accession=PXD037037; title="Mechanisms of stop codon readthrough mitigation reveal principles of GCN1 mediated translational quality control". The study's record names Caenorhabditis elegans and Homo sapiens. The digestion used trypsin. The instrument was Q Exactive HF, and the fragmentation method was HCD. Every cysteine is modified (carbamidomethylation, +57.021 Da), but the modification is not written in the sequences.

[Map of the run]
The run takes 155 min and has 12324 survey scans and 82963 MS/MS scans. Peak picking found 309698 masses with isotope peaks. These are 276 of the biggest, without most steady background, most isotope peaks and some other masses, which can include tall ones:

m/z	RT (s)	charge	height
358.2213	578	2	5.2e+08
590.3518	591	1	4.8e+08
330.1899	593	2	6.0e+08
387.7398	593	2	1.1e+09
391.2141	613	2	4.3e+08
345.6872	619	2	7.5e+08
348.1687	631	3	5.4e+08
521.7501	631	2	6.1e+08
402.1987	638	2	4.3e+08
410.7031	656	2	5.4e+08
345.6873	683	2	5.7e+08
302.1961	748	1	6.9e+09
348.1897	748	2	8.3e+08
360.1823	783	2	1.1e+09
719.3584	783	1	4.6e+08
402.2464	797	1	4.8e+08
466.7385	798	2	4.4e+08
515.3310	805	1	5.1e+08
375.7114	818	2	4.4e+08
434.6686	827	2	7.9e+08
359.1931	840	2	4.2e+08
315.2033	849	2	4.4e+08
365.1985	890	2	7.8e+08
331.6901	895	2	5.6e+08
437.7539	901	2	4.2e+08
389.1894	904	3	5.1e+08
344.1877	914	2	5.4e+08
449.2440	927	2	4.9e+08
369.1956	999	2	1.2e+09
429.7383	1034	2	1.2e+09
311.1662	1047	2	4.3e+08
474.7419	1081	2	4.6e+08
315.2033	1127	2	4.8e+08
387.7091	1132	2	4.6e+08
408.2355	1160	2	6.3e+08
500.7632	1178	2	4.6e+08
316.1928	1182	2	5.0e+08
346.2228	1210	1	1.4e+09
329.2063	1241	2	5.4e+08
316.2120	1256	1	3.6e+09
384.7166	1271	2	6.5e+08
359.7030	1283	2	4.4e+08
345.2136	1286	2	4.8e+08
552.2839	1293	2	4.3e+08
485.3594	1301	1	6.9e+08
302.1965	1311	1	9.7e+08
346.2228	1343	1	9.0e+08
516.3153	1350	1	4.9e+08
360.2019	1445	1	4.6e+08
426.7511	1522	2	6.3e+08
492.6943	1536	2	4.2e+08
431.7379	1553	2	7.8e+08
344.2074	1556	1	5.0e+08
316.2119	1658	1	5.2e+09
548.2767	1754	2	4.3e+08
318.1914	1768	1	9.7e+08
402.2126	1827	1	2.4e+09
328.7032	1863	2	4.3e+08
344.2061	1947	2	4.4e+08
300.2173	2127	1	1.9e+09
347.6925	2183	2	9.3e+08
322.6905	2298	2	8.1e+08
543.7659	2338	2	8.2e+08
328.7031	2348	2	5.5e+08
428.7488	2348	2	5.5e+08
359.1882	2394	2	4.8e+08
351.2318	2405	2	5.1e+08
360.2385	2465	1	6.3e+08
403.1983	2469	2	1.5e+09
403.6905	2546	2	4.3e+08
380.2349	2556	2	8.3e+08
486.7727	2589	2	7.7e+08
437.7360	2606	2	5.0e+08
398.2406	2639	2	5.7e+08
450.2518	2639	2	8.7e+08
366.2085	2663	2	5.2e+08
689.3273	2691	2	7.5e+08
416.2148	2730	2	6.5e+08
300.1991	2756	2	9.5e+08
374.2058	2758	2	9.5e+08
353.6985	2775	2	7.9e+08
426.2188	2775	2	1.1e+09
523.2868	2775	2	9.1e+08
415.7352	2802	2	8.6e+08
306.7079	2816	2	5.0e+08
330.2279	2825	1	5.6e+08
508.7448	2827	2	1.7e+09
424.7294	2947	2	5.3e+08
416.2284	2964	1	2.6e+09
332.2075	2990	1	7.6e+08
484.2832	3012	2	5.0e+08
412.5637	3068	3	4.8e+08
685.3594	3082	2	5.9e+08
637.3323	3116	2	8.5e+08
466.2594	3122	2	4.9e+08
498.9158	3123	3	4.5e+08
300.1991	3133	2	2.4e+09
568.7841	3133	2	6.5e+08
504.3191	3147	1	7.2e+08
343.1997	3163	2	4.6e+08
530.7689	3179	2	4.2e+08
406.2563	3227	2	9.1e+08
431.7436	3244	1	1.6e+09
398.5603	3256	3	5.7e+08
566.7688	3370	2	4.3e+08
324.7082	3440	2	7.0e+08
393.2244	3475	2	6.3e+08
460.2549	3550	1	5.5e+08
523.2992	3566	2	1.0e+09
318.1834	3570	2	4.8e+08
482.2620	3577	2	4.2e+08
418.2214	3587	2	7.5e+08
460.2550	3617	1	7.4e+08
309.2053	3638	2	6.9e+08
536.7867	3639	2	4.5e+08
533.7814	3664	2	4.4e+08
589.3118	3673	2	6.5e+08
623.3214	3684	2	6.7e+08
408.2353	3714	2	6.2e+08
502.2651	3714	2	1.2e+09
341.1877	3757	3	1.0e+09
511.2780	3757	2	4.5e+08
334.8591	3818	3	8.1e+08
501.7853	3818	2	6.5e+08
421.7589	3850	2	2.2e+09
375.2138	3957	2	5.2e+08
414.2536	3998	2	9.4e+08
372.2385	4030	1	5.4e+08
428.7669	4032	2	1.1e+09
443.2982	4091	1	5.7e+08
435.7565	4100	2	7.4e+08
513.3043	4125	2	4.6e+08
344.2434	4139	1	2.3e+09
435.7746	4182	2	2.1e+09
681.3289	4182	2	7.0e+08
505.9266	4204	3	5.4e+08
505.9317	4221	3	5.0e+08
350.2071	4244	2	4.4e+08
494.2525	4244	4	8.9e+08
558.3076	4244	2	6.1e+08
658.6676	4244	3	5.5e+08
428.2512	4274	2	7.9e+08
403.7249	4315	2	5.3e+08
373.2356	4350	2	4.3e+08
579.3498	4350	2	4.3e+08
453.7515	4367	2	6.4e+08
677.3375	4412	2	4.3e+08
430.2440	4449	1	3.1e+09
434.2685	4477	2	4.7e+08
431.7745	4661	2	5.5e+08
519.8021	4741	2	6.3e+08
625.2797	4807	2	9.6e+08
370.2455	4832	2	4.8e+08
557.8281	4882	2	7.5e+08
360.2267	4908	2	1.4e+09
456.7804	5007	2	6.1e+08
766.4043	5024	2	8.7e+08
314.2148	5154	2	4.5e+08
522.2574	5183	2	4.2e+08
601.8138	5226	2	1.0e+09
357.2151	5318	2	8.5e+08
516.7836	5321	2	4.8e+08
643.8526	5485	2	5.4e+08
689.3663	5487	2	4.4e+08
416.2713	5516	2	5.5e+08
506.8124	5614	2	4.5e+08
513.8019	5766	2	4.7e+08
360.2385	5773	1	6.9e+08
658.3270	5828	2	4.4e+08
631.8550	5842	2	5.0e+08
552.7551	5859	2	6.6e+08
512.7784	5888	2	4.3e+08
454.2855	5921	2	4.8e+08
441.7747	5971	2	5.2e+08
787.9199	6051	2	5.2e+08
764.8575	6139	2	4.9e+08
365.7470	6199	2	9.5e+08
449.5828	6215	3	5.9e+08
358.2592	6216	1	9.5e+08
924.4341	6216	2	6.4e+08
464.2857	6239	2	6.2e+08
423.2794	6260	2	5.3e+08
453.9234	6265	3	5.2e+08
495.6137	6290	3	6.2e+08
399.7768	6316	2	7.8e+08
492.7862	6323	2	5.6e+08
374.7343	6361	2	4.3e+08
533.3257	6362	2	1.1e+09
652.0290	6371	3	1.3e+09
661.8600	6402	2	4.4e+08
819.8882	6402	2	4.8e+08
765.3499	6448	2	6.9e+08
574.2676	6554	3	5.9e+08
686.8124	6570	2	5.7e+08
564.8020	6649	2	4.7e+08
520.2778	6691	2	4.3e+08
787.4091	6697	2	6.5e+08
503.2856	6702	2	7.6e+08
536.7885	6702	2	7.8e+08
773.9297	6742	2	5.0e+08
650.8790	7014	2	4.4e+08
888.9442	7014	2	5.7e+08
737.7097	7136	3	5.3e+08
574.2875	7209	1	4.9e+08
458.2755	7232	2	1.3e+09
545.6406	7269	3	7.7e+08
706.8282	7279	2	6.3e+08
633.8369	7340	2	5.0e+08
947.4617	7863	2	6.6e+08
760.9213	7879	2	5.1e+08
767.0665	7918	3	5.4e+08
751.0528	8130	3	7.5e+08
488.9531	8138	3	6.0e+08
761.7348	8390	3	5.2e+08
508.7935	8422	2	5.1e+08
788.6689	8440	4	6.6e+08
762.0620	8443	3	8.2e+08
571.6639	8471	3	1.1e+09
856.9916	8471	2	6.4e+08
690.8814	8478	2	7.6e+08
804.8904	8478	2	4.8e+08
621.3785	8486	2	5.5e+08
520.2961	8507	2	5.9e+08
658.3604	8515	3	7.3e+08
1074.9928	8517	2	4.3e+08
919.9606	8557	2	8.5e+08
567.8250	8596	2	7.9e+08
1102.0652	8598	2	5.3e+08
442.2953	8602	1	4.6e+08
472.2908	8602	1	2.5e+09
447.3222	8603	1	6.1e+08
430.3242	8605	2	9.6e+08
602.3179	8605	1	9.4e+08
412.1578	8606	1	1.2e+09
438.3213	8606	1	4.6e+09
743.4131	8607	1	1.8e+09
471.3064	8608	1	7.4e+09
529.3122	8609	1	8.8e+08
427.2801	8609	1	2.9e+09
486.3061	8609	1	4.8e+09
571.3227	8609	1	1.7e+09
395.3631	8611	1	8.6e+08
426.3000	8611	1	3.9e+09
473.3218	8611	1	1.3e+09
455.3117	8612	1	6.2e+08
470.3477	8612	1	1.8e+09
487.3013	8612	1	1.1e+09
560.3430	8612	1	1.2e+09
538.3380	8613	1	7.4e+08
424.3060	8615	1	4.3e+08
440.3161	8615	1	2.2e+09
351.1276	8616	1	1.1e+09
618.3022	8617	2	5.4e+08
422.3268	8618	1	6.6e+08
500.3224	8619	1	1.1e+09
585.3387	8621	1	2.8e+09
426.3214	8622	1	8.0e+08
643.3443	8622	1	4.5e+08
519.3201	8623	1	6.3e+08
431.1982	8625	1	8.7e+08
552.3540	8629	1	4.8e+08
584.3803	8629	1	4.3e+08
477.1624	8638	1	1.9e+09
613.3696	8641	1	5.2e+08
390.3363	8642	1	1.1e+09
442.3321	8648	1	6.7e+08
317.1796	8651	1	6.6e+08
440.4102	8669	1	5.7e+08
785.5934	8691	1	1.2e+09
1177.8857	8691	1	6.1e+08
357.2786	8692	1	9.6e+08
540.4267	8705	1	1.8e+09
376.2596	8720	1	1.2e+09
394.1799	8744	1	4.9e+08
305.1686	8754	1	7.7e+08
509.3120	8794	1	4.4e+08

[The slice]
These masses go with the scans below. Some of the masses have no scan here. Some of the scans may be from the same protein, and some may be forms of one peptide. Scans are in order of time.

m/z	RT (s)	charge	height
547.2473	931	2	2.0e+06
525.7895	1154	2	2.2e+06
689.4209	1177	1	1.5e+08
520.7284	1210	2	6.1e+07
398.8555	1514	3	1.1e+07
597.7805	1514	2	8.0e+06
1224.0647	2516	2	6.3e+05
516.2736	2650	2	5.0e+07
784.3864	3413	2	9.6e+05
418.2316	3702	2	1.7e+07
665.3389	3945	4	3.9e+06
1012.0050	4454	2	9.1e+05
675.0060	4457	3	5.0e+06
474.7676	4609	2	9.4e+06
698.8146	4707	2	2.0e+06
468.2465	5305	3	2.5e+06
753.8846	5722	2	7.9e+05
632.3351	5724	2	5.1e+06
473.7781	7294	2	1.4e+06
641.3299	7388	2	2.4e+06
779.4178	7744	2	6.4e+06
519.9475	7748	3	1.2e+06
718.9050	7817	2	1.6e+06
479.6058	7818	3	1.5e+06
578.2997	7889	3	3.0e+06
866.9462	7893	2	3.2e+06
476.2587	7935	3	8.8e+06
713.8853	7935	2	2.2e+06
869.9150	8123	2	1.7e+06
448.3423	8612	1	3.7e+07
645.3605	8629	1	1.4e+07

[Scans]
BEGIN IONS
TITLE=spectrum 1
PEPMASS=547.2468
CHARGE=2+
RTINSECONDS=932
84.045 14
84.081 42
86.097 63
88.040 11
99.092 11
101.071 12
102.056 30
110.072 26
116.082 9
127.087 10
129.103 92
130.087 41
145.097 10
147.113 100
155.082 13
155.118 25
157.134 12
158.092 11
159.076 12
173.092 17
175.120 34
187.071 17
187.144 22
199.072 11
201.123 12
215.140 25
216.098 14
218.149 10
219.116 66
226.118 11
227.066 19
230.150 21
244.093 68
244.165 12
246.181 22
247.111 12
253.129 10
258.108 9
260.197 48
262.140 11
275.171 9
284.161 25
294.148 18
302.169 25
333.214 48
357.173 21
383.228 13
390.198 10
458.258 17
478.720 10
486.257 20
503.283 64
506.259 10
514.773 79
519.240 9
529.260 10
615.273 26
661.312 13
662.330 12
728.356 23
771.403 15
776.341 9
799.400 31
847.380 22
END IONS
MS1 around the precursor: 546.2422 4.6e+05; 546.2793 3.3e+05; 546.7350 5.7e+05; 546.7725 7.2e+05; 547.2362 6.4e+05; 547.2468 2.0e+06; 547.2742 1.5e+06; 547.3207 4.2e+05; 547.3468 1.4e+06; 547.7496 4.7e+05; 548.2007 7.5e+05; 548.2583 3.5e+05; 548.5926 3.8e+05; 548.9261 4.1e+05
Sequences that fit:
1. M[Oxidation]VADAAEQDK, 0.99
Protein: Multidrug resistance protein mrp-7 (mrp-7, Q9U2G5)
Assignments: y1 = 147.113 | y2 = 262.140 | y3 = 390.198 | y4 = 519.240 | y6 = 661.312 | y7 = 776.341 | y8 = 847.380 | b2 = 247.111 | y1-H2O = 129.103 | y1-NH3 = 130.087 | a2 = 219.116 | immonium E-H2O = 84.045 | immonium K-NH3 = 84.081 | immonium D = 88.040 | immonium Q = 101.071 | immonium E = 102.056

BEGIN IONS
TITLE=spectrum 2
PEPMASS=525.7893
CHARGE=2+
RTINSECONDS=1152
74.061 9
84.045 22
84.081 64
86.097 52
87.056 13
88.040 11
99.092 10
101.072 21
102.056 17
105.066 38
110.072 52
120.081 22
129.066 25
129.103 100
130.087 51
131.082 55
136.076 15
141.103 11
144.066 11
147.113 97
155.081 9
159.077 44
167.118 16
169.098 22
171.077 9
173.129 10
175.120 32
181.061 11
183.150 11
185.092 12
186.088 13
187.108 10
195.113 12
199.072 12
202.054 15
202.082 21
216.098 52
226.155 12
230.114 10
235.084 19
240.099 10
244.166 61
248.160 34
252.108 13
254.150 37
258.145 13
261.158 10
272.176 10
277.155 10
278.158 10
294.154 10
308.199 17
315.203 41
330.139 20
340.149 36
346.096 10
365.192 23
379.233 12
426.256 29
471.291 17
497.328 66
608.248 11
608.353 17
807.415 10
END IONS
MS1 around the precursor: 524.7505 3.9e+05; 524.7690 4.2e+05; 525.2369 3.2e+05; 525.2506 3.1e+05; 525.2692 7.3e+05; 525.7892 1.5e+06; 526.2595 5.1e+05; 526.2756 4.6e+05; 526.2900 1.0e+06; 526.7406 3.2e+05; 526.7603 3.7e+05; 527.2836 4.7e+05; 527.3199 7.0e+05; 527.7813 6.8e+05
Sequences that fit:
1. SQNIHGVAPK, 0.99
Protein: Iron-sulfur clusters transporter ABCB7, mitochondrial (abtm-1, G4SRS5)
Assignments: y1 = 147.113 | y2 = 244.166 | y3 = 315.203 | y5 = 471.291 | y6 = 608.353 | b2 = 216.098 | b3 = 330.139 | b8 = 807.415 | y1-H2O = 129.103 | y1-NH3 = 130.087 | y2-H2O = 226.155 | b2-NH3 = 199.072 | int. NIH = 365.192 | immonium Q-NH3 = 84.045 | immonium K-NH3 = 84.081 | immonium L/I = 86.097 | immonium N = 87.056 | immonium Q = 101.072 | immonium H = 110.072

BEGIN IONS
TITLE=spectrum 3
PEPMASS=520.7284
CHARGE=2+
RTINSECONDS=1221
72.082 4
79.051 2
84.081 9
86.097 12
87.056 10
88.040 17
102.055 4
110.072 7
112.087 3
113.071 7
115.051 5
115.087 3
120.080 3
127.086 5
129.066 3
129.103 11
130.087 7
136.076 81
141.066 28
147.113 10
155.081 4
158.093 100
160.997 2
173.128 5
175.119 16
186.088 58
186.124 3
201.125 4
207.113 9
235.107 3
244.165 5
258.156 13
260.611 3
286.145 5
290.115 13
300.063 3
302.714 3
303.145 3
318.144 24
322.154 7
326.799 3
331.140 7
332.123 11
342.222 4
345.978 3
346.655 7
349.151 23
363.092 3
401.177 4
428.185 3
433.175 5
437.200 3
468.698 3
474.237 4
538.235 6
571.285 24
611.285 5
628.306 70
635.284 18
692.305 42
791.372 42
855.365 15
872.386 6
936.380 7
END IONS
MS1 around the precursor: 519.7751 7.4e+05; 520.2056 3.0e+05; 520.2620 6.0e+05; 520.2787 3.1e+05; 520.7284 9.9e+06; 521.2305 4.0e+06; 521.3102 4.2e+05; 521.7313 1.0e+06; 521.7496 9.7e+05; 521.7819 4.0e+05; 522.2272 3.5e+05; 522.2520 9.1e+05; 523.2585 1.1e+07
Sequences that fit: no peptide assigned

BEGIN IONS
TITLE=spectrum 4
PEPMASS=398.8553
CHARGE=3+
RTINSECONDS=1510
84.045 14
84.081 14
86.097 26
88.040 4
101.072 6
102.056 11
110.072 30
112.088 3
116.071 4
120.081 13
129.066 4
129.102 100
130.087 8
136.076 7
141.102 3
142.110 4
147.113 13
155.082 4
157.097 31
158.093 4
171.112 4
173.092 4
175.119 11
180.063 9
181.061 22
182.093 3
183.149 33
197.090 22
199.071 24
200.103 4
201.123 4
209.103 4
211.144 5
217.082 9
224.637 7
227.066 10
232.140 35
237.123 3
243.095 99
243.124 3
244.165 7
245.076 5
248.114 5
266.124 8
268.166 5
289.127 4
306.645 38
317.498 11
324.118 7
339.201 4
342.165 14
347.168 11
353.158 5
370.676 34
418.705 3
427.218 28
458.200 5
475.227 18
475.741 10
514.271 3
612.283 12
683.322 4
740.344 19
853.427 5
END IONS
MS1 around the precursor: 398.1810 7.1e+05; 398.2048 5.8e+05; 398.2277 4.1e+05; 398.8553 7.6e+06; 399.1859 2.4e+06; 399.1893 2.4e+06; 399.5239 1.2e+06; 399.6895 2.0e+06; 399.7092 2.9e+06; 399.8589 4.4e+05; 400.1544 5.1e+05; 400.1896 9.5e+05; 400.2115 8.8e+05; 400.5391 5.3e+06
Sequences that fit:
1. EDPLGAHQDGR, 0.99
Protein: C-type LECtin (hrg-11.2, Q19853)
Assignments: y1 = 175.119 | y2 = 232.140 | y3 = 347.168 | y4 = 475.227 | y5 = 612.283 | y5^2 = 306.645 | y6 = 683.322 | y6^2 = 342.165 | y7 = 740.344 | y7^2 = 370.676 | y8 = 853.427 | y8^2 = 427.218 | y9^2 = 475.741 | y9^3 = 317.498 | b2 = 245.076 | y1-NH3 = 158.093 | y4-NH3 = 458.200 | y8-NH3^2 = 418.705 | b2-H2O = 227.066 | b3-H2O = 324.118 | a1 = 102.056 | a2 = 217.082 | int. GAH = 266.124 | int. PLG = 268.166 | int. PLGA = 339.201 | immonium E-H2O = 84.045 | immonium L/I = 86.097 | immonium D = 88.040 | immonium Q = 101.072 | immonium H = 110.072 | immonium R-NH3 = 112.088

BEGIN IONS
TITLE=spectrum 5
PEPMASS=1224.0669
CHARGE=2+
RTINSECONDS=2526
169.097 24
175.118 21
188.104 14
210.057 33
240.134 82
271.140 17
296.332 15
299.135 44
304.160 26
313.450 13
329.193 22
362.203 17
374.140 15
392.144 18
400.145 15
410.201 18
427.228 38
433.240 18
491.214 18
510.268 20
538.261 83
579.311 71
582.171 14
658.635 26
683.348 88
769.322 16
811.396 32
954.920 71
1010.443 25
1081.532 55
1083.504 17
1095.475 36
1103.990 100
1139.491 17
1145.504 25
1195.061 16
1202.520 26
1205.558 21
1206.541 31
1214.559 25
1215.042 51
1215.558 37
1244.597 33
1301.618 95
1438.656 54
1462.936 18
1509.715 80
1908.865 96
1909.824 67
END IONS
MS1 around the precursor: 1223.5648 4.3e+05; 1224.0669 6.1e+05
Sequences that fit: no reliable match

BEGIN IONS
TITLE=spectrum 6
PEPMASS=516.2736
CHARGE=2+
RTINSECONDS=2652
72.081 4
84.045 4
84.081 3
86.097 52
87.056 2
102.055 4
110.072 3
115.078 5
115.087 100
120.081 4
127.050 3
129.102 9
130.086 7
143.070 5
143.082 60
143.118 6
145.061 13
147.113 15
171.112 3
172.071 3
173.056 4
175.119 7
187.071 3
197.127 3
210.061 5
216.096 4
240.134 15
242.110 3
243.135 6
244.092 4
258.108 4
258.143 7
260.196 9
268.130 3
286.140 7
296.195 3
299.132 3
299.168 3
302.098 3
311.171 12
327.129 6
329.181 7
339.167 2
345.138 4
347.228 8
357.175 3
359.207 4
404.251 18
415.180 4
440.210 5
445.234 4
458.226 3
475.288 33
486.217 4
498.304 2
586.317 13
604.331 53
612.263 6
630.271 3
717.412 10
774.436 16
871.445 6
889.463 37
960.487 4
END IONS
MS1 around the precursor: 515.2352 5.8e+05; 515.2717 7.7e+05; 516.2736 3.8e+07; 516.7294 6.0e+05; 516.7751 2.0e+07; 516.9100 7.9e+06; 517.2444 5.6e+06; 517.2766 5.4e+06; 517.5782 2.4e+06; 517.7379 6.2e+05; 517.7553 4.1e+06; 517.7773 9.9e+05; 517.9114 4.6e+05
Sequences that fit:
1. AAN[Deamidated]GIEAGSIK, 0.99
Protein: Calponin-homology (CH) domain-containing protein (cpn-3, O01542)
Assignments: y1 = 147.113 | y2 = 260.196 | y3 = 347.228 | y4 = 404.251 | y5 = 475.288 | y6 = 604.331 | y7 = 717.412 | y7^2 = 359.207 | y8 = 774.436 | y9 = 889.463 | y9^2 = 445.234 | y10 = 960.487 | b2 = 143.082 | b3 = 258.108 | y1-H2O = 129.102 | y1-NH3 = 130.086 | y6-H2O = 586.317 | y9-H2O = 871.445 | a2 = 115.087 | int. GS-H2O = 127.050 | int. GI-CO = 143.118 | int. GS = 145.061 | int. GI = 171.112 | int. N[Deamidated]G = 173.056 | int. AN[Deamidated] = 187.071 | int. AGS = 216.096 | int. GSI-H2O = 240.134 | int. IE = 243.135 | int. AN[Deamidated]G = 244.092 | int. GSI = 258.143 | int. N[Deamidated]GI = 286.140 | int. AGSI = 329.181 | int. EAGS = 345.138 | int. AN[Deamidated]GI = 357.175 | int. N[Deamidated]GIE = 415.180 | immonium E-H2O = 84.045 | immonium K-NH3 = 84.081 | immonium L/I = 86.097 | immonium E = 102.055

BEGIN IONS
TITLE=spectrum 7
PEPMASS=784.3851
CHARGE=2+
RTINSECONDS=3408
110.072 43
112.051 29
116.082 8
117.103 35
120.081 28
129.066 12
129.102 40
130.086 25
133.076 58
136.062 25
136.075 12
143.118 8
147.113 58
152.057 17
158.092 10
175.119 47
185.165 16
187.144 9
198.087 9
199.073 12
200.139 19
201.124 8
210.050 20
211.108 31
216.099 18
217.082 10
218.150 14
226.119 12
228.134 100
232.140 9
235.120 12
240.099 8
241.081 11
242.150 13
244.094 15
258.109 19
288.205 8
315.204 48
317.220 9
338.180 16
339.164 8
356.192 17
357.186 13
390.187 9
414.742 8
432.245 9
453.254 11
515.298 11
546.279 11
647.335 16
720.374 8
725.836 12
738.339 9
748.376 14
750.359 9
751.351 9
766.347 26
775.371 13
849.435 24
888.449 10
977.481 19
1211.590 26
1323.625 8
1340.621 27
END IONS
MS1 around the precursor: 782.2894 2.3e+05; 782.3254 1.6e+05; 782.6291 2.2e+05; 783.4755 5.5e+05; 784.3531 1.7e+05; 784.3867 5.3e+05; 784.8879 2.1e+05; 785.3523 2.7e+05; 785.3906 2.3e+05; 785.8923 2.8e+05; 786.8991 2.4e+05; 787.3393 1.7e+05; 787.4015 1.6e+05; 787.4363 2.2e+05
Sequences that fit:
1. VQESFQTTTNDVAK, 0.99
Protein: Piwi-like protein (sago-1, A0A0T7CIX3)
Assignments: y1 = 147.113 | y2 = 218.150 | y3 = 317.220 | y4 = 432.245 | y5 = 546.279 | y6 = 647.335 | y7 = 748.376 | y8 = 849.435 | y9 = 977.481 | y11 = 1211.590 | y12 = 1340.621 | b2 = 228.134 | y1-H2O = 129.102 | y1-NH3 = 130.086 | y2-NH3 = 201.124 | y12-NH3 = 1323.625 | y13-H2O^2 = 725.836 | b2-NH3 = 211.108 | b3-H2O = 339.164 | a2 = 200.139 | p-H2O^2 = 775.371 | immonium F = 120.081

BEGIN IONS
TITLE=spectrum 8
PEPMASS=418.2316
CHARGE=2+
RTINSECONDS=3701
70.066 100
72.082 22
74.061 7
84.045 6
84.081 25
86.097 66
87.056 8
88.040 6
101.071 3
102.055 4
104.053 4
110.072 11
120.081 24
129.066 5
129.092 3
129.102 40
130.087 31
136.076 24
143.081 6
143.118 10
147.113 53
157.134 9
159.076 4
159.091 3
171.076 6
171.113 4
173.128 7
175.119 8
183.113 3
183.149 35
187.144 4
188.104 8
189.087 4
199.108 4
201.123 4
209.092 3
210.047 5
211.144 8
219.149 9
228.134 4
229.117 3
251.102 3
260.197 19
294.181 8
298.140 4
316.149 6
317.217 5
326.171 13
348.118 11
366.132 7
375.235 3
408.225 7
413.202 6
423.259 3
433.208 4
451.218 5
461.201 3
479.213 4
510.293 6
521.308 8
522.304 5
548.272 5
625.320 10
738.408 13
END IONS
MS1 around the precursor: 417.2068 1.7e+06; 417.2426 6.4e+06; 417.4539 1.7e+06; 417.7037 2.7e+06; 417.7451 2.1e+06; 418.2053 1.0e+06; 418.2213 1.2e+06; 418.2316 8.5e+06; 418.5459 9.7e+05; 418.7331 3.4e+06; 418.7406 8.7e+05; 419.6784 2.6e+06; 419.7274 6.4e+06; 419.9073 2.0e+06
Sequences that fit:
1. PLDSYIK, 0.99
Protein: Polypeptide N-acetylgalactosaminyltransferase 3 (gly-3, P34678)
Assignments: y1 = 147.113 | y2 = 260.197 | y3 = 423.259 | y4 = 510.293 | y5 = 625.320 | y6 = 738.408 | b2 = 211.144 | b3 = 326.171 | b4 = 413.202 | y1-H2O = 129.102 | y1-NH3 = 130.087 | a2 = 183.149 | int. LD-CO = 201.123 | int. LD = 229.117 | int. SY = 251.102 | int. LDS-H2O = 298.140 | int. LDS = 316.149 | int. DSY-H2O = 348.118 | int. DSY = 366.132 | int. LDSY = 479.213 | immonium P = 70.066 | immonium K-NH3 = 84.081 | immonium L/I = 86.097 | immonium D = 88.040 | immonium Y = 136.076

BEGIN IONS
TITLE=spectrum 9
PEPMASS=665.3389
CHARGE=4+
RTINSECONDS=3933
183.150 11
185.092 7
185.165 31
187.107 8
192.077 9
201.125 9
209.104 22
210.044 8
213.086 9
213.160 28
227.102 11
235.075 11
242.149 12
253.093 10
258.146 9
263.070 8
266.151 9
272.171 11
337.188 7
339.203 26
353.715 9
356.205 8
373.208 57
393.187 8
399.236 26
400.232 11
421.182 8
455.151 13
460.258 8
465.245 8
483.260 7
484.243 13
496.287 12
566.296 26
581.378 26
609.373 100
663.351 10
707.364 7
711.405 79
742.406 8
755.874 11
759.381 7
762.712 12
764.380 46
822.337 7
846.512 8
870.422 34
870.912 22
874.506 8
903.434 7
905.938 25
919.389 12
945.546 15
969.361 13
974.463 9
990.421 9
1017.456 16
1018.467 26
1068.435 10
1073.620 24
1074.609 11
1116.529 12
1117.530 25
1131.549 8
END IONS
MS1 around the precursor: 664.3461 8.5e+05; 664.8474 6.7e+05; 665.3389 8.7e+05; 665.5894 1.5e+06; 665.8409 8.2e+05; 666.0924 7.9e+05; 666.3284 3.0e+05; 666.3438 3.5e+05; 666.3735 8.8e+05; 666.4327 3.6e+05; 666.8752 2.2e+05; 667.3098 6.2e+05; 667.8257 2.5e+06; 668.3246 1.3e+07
Sequences that fit:
1. RIEPLPPAAQHDSDPDAHPIQPEK, 0.99
Protein: Polypeptide N-acetylgalactosaminyltransferase 3 (gly-3, P34678)
Assignments: y3 = 373.208 | y3^2 = 187.107 | y6 = 711.405 | y6^2 = 356.205 | y8^2 = 460.258 | y10^2 = 566.296 | b3 = 399.236 | b4 = 496.287 | b5 = 609.373 | b6^2 = 353.715 | b8 = 874.506 | b9 = 945.546 | b10 = 1073.620 | b12^2 = 663.351 | b14^2 = 764.380 | b16^2 = 870.422 | b17^2 = 905.938 | b18^2 = 974.463 | b21^3 = 762.712 | y2-H2O = 258.146 | y4-H2O = 483.260 | y4-NH3 = 484.243 | b14-NH3^2 = 755.874 | a5 = 581.378 | int. DP-CO = 185.092 | int. AH = 209.104 | int. DP = 213.086 | int. EP = 227.102 | int. IQ = 242.149 | int. HD = 253.093 | int. PPA = 266.151 | int. PPAA = 337.188 | int. PIQ = 339.203 | int. PDAH = 421.182 | int. HDSD = 455.151 | int. PPAAQ = 465.245

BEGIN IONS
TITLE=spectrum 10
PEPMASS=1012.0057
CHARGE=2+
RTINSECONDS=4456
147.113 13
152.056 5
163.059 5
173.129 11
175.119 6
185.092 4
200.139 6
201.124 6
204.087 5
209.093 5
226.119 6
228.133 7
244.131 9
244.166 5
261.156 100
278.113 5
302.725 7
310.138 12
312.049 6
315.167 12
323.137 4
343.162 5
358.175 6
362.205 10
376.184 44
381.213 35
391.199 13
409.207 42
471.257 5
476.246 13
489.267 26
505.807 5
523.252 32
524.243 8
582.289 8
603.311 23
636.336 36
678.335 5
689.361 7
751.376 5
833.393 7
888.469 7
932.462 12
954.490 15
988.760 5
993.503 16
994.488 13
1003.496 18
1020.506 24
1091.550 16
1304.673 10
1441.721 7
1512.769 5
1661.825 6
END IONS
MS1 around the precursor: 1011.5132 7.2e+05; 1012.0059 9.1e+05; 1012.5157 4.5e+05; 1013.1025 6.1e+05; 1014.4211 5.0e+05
Sequences that fit:
1. DPLGQAHNVAPAYNVNSQK, 0.99
Protein: C-type LECtin (hrg-11.2, Q19853)
Assignments: y1 = 147.113 | y3 = 362.205 | y4 = 476.246 | y6 = 689.361 | y9 = 1020.506 | y10 = 1091.550 | y12 = 1304.673 | y13 = 1441.721 | y14 = 1512.769 | y18^2 = 954.490 | b6 = 582.289 | b8 = 833.393 | b9 = 932.462 | b10 = 1003.496 | b16 = 1661.825 | a2 = 185.092

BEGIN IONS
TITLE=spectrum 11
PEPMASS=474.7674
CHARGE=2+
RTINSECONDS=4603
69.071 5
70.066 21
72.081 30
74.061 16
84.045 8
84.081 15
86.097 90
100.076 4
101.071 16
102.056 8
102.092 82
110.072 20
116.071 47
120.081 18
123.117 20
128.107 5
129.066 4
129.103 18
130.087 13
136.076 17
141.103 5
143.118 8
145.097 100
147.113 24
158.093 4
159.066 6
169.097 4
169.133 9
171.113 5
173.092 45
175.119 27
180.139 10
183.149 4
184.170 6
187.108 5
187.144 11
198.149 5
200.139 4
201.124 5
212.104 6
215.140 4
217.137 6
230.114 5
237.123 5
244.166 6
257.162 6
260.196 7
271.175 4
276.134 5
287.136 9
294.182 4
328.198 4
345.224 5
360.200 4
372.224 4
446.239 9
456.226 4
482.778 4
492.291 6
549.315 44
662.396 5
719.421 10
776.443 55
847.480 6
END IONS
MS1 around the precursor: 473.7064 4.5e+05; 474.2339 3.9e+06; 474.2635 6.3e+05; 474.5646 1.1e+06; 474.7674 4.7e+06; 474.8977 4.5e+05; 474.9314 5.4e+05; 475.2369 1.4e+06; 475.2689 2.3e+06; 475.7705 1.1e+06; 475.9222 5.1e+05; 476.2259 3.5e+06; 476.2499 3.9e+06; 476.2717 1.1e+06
Sequences that fit:
1. TAGGIGFAVR, 0.99
Protein: Calponin-homology (CH) domain-containing protein (cpn-3, O01542)
Assignments: y1 = 175.119 | y3 = 345.224 | y4 = 492.291 | y5 = 549.315 | y6 = 662.396 | y7 = 719.421 | y8 = 776.443 | y9 = 847.480 | b2 = 173.092 | b3 = 230.114 | b4 = 287.136 | y1-NH3 = 158.093 | y2-NH3 = 257.162 | y3-NH3 = 328.198 | b3-H2O = 212.104 | a1 = 74.061 | a2 = 145.097 | int. AG-CO = 101.071 | int. AG = 129.066 | int. GI-CO = 143.118 | int. GI = 171.113 | int. GFA = 276.134 | immonium V = 72.081 | immonium L/I = 86.097 | immonium F = 120.081

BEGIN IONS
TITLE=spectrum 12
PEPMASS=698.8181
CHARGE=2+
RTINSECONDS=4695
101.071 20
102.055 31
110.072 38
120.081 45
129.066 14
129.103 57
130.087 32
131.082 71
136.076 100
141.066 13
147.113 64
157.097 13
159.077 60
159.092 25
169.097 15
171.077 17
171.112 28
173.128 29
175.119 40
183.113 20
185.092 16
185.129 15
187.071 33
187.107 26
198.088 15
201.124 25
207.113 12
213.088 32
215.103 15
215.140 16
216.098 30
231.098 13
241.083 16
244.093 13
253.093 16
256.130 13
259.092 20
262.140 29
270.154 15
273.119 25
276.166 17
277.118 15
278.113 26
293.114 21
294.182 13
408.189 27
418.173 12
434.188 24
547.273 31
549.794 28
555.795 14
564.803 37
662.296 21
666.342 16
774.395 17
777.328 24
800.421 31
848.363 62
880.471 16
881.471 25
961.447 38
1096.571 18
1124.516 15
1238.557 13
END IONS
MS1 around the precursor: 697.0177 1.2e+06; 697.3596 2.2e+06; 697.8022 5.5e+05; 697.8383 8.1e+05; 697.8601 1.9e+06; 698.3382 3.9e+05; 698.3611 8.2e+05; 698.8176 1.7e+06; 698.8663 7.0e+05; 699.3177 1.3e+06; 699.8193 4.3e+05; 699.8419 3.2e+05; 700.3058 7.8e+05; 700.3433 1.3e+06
Sequences that fit:
1. SAGGYLADDLGDDK, 0.99
Protein: C-type LECtin (hrg-11.2, Q19853)
Assignments: y1 = 147.113 | y2 = 262.140 | y4 = 434.188 | y5 = 547.273 | y6 = 662.296 | y7 = 777.328 | y8 = 848.363 | y9 = 961.447 | y10 = 1124.516 | y12 = 1238.557 | b2 = 159.077 | b3 = 216.098 | b4 = 273.119 | y1-H2O = 129.103 | y1-NH3 = 130.087 | b2-H2O = 141.066 | b3-H2O = 198.088 | b5-H2O = 418.173 | a2 = 131.082 | int. AG-CO = 101.071 | int. AG = 129.066 | int. LG = 171.112 | int. LA = 185.129 | int. AD = 187.071 | int. GGY = 278.113 | immonium Y = 136.076

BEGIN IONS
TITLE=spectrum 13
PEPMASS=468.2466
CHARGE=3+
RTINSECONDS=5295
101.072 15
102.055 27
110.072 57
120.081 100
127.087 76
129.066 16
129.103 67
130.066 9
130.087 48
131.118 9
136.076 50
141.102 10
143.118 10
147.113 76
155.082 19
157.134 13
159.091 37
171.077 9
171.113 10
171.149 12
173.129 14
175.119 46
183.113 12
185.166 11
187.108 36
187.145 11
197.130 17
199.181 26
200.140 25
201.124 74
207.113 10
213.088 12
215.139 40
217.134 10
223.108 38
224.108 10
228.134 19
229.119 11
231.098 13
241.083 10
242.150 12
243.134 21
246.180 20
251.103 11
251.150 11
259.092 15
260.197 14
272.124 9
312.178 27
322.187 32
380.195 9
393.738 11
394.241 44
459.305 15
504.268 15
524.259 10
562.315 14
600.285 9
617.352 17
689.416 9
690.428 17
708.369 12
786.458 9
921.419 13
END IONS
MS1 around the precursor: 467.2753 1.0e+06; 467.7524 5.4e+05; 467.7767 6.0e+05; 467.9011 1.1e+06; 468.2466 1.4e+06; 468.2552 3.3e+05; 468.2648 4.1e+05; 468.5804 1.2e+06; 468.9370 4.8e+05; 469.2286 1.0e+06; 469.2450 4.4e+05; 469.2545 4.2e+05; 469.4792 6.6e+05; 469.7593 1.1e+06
Sequences that fit:
1. IEESGTFEHLIK, 0.90
Protein: Multidrug resistance protein mrp-7 (mrp-7, Q9U2G5)
Assignments: y1 = 147.113 | y2 = 260.197 | y3^2 = 187.145 | y6 = 786.458 | b2 = 243.134 | y1-H2O = 129.103 | y1-NH3 = 130.087 | a2 = 215.139 | int. EHL = 380.195 | immonium E = 102.055 | immonium H = 110.072 | immonium F = 120.081

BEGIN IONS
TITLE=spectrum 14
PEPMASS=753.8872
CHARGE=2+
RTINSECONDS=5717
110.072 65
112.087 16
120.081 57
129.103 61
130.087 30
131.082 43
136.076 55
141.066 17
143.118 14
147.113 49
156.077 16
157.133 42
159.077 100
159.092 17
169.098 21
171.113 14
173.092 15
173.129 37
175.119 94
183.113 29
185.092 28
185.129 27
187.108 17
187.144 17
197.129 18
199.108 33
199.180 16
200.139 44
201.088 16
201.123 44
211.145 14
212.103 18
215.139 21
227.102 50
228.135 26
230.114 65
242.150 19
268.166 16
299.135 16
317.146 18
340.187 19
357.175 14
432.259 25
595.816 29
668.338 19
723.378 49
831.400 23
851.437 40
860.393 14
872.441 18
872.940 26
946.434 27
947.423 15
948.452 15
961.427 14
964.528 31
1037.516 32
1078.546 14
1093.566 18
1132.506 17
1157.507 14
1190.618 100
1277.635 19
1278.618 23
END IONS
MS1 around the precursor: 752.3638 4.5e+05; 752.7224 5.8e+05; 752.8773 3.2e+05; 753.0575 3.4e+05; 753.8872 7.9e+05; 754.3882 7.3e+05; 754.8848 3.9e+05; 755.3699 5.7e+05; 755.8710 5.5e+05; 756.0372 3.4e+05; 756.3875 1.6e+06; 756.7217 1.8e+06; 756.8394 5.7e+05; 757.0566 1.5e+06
Sequences that fit:
1. SAASPELQSSFLNR, 0.90
Protein: Multidrug resistance protein mrp-7 (mrp-7, Q9U2G5)
Assignments: y1 = 175.119 | y6 = 723.378 | y7 = 851.437 | y8 = 964.528 | y9 = 1093.566 | y10 = 1190.618 | y10^2 = 595.816 | b2 = 159.077 | b3 = 230.114 | b4 = 317.146 | b2-H2O = 141.066 | b3-H2O = 212.103 | b4-H2O = 299.135 | a2 = 131.082 | int. PEL = 340.187 | immonium R-NH3 = 112.087 | immonium F = 120.081

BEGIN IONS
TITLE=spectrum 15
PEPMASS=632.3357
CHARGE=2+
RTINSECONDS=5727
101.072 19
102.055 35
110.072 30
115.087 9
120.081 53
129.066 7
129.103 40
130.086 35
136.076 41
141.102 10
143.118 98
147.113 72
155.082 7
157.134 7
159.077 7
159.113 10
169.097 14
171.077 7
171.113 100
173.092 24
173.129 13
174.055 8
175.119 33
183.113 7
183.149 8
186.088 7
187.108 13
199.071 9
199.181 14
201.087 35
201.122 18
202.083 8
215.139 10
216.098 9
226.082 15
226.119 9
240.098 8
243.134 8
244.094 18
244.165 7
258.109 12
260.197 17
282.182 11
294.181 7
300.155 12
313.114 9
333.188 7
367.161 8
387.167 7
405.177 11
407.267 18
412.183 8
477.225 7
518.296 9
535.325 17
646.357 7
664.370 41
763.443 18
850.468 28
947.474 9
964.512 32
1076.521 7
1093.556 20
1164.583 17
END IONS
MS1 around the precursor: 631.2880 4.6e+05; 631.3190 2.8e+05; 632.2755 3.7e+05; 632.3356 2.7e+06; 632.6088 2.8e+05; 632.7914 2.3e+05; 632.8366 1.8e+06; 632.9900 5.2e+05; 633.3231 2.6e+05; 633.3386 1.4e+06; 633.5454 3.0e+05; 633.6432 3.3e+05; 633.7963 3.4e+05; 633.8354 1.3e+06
Sequences that fit:
1. VAENSVEQFIK, 0.99
Protein: Eukaryotic peptide chain release factor subunit 1 (erfa-1, O16520)
Assignments: y1 = 147.113 | y2 = 260.197 | y3 = 407.267 | y4 = 535.325 | y5 = 664.370 | y6 = 763.443 | y7 = 850.468 | y8 = 964.512 | y9 = 1093.556 | y10 = 1164.583 | b2 = 171.113 | b3 = 300.155 | y1-H2O = 129.103 | y1-NH3 = 130.086 | y4-NH3 = 518.296 | y5-H2O = 646.357 | y9-NH3 = 1076.521 | a2 = 143.118 | int. SV-CO = 159.113 | int. SV-H2O = 169.097 | int. AE-CO = 173.092 | int. SV = 187.108 | int. AE = 201.087 | int. NS = 202.083 | int. EN-CO = 216.098 | int. EN-H2O = 226.082 | int. EQ-H2O = 240.098 | int. EN = 244.094 | int. EQ = 258.109 | int. EQF-H2O = 387.167 | int. EQF = 405.177 | immonium Q = 101.072 | immonium E = 102.055 | immonium F = 120.081

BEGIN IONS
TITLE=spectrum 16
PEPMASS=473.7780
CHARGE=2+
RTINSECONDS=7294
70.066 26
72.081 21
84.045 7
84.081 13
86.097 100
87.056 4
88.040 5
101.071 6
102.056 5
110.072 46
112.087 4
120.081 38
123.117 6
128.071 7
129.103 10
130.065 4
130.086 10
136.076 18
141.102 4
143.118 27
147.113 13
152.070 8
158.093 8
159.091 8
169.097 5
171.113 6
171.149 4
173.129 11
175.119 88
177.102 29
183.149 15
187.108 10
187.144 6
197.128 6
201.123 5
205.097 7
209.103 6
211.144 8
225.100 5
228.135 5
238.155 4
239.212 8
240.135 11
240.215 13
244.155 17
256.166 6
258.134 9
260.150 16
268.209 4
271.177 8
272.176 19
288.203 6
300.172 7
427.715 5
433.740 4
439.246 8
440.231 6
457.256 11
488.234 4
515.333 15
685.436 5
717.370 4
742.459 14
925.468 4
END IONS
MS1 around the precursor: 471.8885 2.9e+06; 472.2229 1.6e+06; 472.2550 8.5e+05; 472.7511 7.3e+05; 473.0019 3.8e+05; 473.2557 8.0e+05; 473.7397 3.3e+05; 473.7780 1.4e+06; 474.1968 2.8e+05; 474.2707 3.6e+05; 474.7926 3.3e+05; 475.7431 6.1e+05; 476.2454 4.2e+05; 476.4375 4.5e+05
Sequences that fit:
1. GFGGIGGLLR, 0.90
2. GFGGIGGILR, 0.05
Leucine and isoleucine cannot be told apart here.
Protein: Eukaryotic peptide chain release factor subunit 1 (erfa-1, O16520) (or a close relative)
Assignments, assuming the first: y1 = 175.119 | y2 = 288.203 | y5 = 515.333 | y7 = 685.436 | y8 = 742.459 | b2 = 205.097 | y1-NH3 = 158.093 | y2-NH3 = 271.177 | a2 = 177.102 | int. GGI = 228.135 | immonium L/I = 86.097 | immonium R-NH3 = 112.087 | immonium F = 120.081

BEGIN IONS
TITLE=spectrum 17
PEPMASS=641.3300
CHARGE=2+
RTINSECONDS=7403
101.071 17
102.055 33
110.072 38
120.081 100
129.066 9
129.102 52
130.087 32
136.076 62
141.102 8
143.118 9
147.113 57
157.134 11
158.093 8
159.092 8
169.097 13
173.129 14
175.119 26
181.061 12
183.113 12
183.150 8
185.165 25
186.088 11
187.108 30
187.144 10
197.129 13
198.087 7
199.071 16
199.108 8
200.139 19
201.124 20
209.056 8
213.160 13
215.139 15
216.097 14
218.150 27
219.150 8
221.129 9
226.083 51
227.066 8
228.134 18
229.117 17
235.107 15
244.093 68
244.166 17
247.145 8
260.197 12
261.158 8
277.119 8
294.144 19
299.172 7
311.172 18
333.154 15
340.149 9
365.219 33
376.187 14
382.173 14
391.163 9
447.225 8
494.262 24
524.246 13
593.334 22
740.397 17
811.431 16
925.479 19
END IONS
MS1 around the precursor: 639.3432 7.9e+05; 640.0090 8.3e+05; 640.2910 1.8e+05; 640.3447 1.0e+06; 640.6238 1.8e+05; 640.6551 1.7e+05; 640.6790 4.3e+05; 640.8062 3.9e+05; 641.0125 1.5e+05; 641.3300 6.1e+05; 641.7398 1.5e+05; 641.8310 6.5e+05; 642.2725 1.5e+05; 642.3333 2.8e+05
Sequences that fit:
1. ENINAFVEFAK, 0.99
Protein: Calponin-homology (CH) domain-containing protein (cpn-3, O01542)
Assignments: y1 = 147.113 | y2 = 218.150 | y3 = 365.219 | y4 = 494.262 | y5 = 593.334 | y6 = 740.397 | y7 = 811.431 | y8 = 925.479 | b2 = 244.093 | y1-H2O = 129.102 | y1-NH3 = 130.087 | y2-H2O = 200.139 | y2-NH3 = 201.124 | b2-H2O = 226.083 | b2-NH3 = 227.066 | b3-NH3 = 340.149 | b5-H2O = 524.246 | a1 = 102.055 | a2 = 216.097 | int. NA-CO = 158.093 | int. NA = 186.088 | int. FV-CO = 219.150 | int. NI = 228.134 | int. VE = 229.117 | int. FV = 247.145 | int. EF = 277.119 | int. INA = 299.172 | int. NAF = 333.154 | int. FVE = 376.187 | int. AFVE = 447.225 | immonium F = 120.081

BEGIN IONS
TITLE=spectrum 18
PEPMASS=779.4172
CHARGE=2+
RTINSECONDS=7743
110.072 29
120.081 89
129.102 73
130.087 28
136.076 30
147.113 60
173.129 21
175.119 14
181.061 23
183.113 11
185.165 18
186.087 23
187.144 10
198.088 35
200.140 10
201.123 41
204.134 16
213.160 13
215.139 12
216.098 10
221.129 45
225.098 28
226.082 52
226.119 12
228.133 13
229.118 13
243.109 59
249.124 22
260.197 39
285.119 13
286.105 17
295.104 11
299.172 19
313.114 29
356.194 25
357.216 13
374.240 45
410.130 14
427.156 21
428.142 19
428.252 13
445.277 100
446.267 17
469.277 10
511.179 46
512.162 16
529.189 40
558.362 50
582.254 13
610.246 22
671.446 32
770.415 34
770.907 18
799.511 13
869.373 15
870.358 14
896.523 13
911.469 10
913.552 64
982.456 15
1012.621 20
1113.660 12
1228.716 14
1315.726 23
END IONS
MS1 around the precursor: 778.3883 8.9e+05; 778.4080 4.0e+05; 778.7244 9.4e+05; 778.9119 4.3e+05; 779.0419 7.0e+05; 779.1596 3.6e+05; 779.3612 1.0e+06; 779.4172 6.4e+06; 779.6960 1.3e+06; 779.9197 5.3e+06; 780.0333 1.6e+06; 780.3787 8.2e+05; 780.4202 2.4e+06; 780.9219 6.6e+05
Sequences that fit:
1. QNSDTVNQLIANLK, 0.99
Protein: C-type LECtin (hrg-11.2, Q19853)
Assignments: y1 = 147.113 | y2 = 260.197 | y3 = 374.240 | y4 = 445.277 | y5 = 558.362 | y6 = 671.446 | y7 = 799.511 | y8 = 913.552 | y9 = 1012.621 | y10 = 1113.660 | y12 = 1315.726 | b2 = 243.109 | y1-H2O = 129.102 | y1-NH3 = 130.087 | y3-NH3 = 357.216 | y4-NH3 = 428.252 | y8-NH3 = 896.523 | b2-H2O = 225.098 | b2-NH3 = 226.082 | b3-NH3 = 313.114 | b4-H2O = 427.156 | b4-NH3 = 428.142 | b5-NH3 = 529.189 | b8-H2O = 869.373 | b8-NH3 = 870.358 | b9-H2O = 982.456 | p-H2O^2 = 770.415 | p-NH3^2 = 770.907 | int. TV-CO = 173.129 | int. TV-H2O = 183.113 | int. AN = 186.087 | int. NL-CO = 200.140 | int. TV = 201.123 | int. NL = 228.133 | int. IAN = 299.172 | int. NQL = 356.194 | int. NQLI = 469.277

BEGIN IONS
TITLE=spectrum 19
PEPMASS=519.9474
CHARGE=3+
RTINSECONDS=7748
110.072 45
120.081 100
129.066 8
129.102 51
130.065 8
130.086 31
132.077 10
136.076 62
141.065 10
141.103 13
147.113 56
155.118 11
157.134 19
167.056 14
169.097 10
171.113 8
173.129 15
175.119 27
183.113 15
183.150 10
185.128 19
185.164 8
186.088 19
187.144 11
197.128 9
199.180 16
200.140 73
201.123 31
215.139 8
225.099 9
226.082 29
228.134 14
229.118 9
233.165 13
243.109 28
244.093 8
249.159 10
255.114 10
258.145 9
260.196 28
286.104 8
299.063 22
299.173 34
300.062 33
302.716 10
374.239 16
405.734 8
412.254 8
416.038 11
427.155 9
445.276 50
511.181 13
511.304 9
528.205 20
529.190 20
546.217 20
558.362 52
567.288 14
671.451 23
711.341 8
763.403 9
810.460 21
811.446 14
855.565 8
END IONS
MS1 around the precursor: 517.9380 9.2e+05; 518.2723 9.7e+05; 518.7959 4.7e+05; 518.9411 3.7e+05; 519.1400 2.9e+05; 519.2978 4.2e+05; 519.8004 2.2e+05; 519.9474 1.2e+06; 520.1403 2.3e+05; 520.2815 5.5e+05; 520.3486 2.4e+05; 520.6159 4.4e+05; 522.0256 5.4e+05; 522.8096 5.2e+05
The same neutral mass as scan 18, in a different charge state and at about the same time. The peaks in common include that scan's b2, y1, y2, y3, y4, y5 and y6.
Sequences that fit:
1. QNSDTVNQLIANLK, 0.99
Protein: C-type LECtin (hrg-11.2, Q19853)
Assignments: y1 = 147.113 | y2 = 260.196 | y3 = 374.239 | y4 = 445.276 | y5 = 558.362 | y6 = 671.451 | b2 = 243.109 | b5 = 546.217 | y1-H2O = 129.102 | y1-NH3 = 130.086 | b2-H2O = 225.099 | b2-NH3 = 226.082 | b4-H2O = 427.155 | b5-H2O = 528.205 | b5-NH3 = 529.190 | int. IAN = 299.173 | int. LIAN = 412.254

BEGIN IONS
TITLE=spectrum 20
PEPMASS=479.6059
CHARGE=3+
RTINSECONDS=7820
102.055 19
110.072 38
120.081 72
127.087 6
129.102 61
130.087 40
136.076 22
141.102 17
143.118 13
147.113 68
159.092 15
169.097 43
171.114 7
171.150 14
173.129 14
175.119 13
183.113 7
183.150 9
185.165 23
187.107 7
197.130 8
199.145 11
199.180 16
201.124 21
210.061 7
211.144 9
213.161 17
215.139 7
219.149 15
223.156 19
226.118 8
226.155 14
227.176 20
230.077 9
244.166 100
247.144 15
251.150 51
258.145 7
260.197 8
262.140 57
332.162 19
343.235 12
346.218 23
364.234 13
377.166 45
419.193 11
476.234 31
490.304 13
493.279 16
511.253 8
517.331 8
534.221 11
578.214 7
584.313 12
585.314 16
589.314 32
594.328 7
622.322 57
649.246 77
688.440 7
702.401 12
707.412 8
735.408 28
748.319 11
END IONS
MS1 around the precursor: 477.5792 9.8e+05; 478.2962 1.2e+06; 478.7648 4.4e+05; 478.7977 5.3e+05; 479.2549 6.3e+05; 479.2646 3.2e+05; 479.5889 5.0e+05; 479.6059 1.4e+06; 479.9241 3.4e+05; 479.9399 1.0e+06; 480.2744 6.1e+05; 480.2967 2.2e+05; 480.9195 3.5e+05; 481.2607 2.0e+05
Sequences that fit:
1. HLLEEIILVDDK, 0.99
Protein: Polypeptide N-acetylgalactosaminyltransferase 3 (gly-3, P34678)
Assignments: y1 = 147.113 | y2 = 262.140 | y3 = 377.166 | y4 = 476.234 | y5 = 589.314 | y6 = 702.401 | b2 = 251.150 | b3 = 364.234 | b4 = 493.279 | b4^2 = 247.144 | b5 = 622.322 | b6 = 735.408 | y1-H2O = 129.102 | y1-NH3 = 130.087 | y10-NH3^2 = 585.314 | a2 = 223.156 | a5 = 594.328 | a6 = 707.412 | immonium E = 102.055 | immonium H = 110.072

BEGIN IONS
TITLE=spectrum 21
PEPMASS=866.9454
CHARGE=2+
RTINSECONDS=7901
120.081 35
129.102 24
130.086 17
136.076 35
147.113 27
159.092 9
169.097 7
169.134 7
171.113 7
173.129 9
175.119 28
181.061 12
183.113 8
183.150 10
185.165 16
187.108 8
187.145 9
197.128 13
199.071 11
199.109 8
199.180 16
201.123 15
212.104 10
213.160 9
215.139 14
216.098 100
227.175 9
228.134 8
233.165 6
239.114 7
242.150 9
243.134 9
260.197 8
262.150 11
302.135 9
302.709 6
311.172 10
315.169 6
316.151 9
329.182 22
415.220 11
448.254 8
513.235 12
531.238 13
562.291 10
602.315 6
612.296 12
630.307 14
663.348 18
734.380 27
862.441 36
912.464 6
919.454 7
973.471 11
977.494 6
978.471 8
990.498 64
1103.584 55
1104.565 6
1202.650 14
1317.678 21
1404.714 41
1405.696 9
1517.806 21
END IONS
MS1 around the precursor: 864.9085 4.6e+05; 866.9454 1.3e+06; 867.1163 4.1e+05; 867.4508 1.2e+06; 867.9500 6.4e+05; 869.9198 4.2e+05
Sequences that fit:
1. SQLSDVIQQATNSVSR, 0.99
Protein: C-type LECtin (hrg-11.2, Q19853)
Assignments: y1 = 175.119 | y2 = 262.150 | y4 = 448.254 | y5 = 562.291 | y6 = 663.348 | y7 = 734.380 | y8 = 862.441 | y9 = 990.498 | y10 = 1103.584 | y11 = 1202.650 | y12 = 1317.678 | y13 = 1404.714 | y14 = 1517.806 | b2 = 216.098 | b3 = 329.182 | b5 = 531.238 | b6 = 630.307 | y9-NH3 = 973.471 | b2-NH3 = 199.071 | b3-H2O = 311.172 | b5-H2O = 513.235 | b6-H2O = 612.296 | a6 = 602.315 | int. SV-H2O = 169.097 | int. LS-CO = 173.129 | int. LS-H2O = 183.113 | int. VI-CO = 185.165 | int. SV = 187.108 | int. LS = 201.123 | int. VI = 213.160 | int. QL = 242.150 | int. SDV = 302.135 | int. LSD = 316.151 | int. LSDV = 415.220

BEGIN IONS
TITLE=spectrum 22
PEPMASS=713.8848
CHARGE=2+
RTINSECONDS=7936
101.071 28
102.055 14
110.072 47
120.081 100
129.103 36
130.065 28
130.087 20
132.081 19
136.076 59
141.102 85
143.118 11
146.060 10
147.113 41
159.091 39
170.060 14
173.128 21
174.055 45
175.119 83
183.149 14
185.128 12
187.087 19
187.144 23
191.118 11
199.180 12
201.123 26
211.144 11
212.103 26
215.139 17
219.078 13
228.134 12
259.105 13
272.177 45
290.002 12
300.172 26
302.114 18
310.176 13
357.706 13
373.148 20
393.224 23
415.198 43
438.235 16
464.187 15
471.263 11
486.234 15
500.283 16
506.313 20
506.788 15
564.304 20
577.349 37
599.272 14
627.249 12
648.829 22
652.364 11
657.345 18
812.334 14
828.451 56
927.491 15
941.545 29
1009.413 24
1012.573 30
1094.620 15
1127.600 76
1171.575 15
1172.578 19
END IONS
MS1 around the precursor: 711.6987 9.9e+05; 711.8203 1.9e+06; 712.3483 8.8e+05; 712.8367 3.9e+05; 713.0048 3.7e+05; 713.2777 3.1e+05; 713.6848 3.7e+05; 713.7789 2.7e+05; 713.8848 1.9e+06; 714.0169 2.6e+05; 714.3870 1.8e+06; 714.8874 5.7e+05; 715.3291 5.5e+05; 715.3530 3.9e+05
Sequences that fit:
1. LWDALNHAIFAR, 0.99
Protein: C-type LECtin (hrg-11.2, Q19853)
Assignments: y1 = 175.119 | y3 = 393.224 | y4 = 506.313 | y5 = 577.349 | y6^2 = 357.706 | y7 = 828.451 | y8 = 941.545 | y8^2 = 471.263 | y9 = 1012.573 | y9^2 = 506.788 | y10 = 1127.600 | y10^2 = 564.304 | y11^2 = 657.345 | b2 = 300.172 | b3 = 415.198 | b4 = 486.234 | y11-NH3^2 = 648.829 | a2 = 272.177 | int. AL = 185.128 | int. LN = 228.134 | int. WD = 302.114 | immonium H = 110.072 | immonium F = 120.081 | immonium W = 159.091

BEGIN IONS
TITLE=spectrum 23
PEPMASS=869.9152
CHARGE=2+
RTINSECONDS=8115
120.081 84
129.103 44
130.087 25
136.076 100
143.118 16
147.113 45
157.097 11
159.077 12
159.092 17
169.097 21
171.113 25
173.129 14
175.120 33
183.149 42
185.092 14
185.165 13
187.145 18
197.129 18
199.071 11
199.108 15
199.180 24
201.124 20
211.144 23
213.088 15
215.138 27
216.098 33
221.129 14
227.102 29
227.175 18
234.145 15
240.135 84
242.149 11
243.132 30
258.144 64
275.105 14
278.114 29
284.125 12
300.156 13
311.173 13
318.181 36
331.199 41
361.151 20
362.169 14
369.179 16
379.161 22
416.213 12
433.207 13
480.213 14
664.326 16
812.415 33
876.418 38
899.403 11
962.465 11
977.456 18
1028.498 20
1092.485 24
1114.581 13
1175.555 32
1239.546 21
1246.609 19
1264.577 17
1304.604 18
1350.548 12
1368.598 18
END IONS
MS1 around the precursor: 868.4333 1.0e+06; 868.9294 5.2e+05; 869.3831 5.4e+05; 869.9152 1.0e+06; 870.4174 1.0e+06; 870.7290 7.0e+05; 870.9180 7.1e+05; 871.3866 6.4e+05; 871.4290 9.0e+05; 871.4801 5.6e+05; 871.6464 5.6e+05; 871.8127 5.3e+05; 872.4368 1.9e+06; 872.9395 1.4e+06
Sequences that fit:
1. GSILEFDTPDALM[Oxidation]ADK, 0.99
Protein: Multidrug resistance protein mrp-7 (mrp-7, Q9U2G5)
Assignments: y1 = 147.113 | y4 = 480.213 | y6 = 664.326 | y8 = 876.418 | y9 = 977.456 | y10 = 1092.485 | y11 = 1239.546 | y12 = 1368.598 | b3 = 258.144 | y1-H2O = 129.103 | y1-NH3 = 130.087 | y4-CH4SO = 416.213 | y8-CH4SO = 812.415 | y11-CH4SO = 1175.555 | y12-CH4SO = 1304.604 | b3-H2O = 240.135 | int. PDA = 284.125 | int. DAL = 300.156 | immonium F = 120.081

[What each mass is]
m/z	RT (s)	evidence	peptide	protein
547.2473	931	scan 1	M[Oxidation]VADAAEQDK	mrp-7
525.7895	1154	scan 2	SQNIHGVAPK	abtm-1
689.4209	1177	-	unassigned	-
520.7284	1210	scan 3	unassigned	-
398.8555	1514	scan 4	EDPLGAHQDGR	hrg-11.2
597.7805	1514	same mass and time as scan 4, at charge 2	EDPLGAHQDGR	hrg-11.2
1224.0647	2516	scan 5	unassigned	-
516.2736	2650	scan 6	AAN[Deamidated]GIEAGSIK	cpn-3
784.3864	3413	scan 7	VQESFQTTTNDVAK	sago-1
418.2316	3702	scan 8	PLDSYIK	gly-3
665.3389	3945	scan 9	RIEPLPPAAQHDSDPDAHPIQPEK	gly-3
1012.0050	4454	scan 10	DPLGQAHNVAPAYNVNSQK	hrg-11.2
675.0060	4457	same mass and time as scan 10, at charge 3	DPLGQAHNVAPAYNVNSQK	hrg-11.2
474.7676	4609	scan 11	TAGGIGFAVR	cpn-3
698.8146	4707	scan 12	SAGGYLADDLGDDK	hrg-11.2
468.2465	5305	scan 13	IEESGTFEHLIK	mrp-7
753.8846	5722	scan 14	SAASPELQSSFLNR	mrp-7
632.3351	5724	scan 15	VAENSVEQFIK	erfa-1
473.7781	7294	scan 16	GFGGIGGLLR	erfa-1 (or a close relative)
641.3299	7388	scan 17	ENINAFVEFAK	cpn-3
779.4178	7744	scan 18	QNSDTVNQLIANLK	hrg-11.2
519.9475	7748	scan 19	QNSDTVNQLIANLK	hrg-11.2
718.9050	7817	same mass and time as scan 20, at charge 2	HLLEEIILVDDK	gly-3
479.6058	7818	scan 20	HLLEEIILVDDK	gly-3
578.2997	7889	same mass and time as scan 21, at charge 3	SQLSDVIQQATNSVSR	hrg-11.2
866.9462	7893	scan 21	SQLSDVIQQATNSVSR	hrg-11.2
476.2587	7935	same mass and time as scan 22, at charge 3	LWDALNHAIFAR	hrg-11.2
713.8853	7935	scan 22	LWDALNHAIFAR	hrg-11.2
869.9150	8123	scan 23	GSILEFDTPDALM[Oxidation]ADK	mrp-7
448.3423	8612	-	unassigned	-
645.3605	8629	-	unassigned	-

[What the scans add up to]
- Scans 1, 13, 14 and 23: 4 peptides of Multidrug resistance protein mrp-7 (mrp-7, Q9U2G5). These scans cover residues 204-217, 827-838, 1492-1507 and 1514-1523 of its 1525 residues.
- Scans 4, 10, 12, 18, 19, 21 and 22: 6 peptides of C-type LECtin (hrg-11.2, Q19853). These scans cover residues 432-447, 1000-1011, 1214-1227, 1561-1574, 1786-1804 and 1854-1864 of its 2229 residues.
- Scans 6, 11 and 17: 3 peptides of Calponin-homology (CH) domain-containing protein (cpn-3, O01542). These scans cover residues 6-15, 64-74 and 87-97 of its 142 residues.
- Scans 8, 9 and 20: 3 peptides of Polypeptide N-acetylgalactosaminyltransferase 3 (gly-3, P34678). These scans cover residues 56-79, 200-211 and 220-226 of its 612 residues.
- Scans 15 and 16: 2 peptides of Eukaryotic peptide chain release factor subunit 1 (erfa-1, O16520). These scans cover residues 213-223 and 412-421 of its 593 residues. 1 of the peptides could also come from a close relative.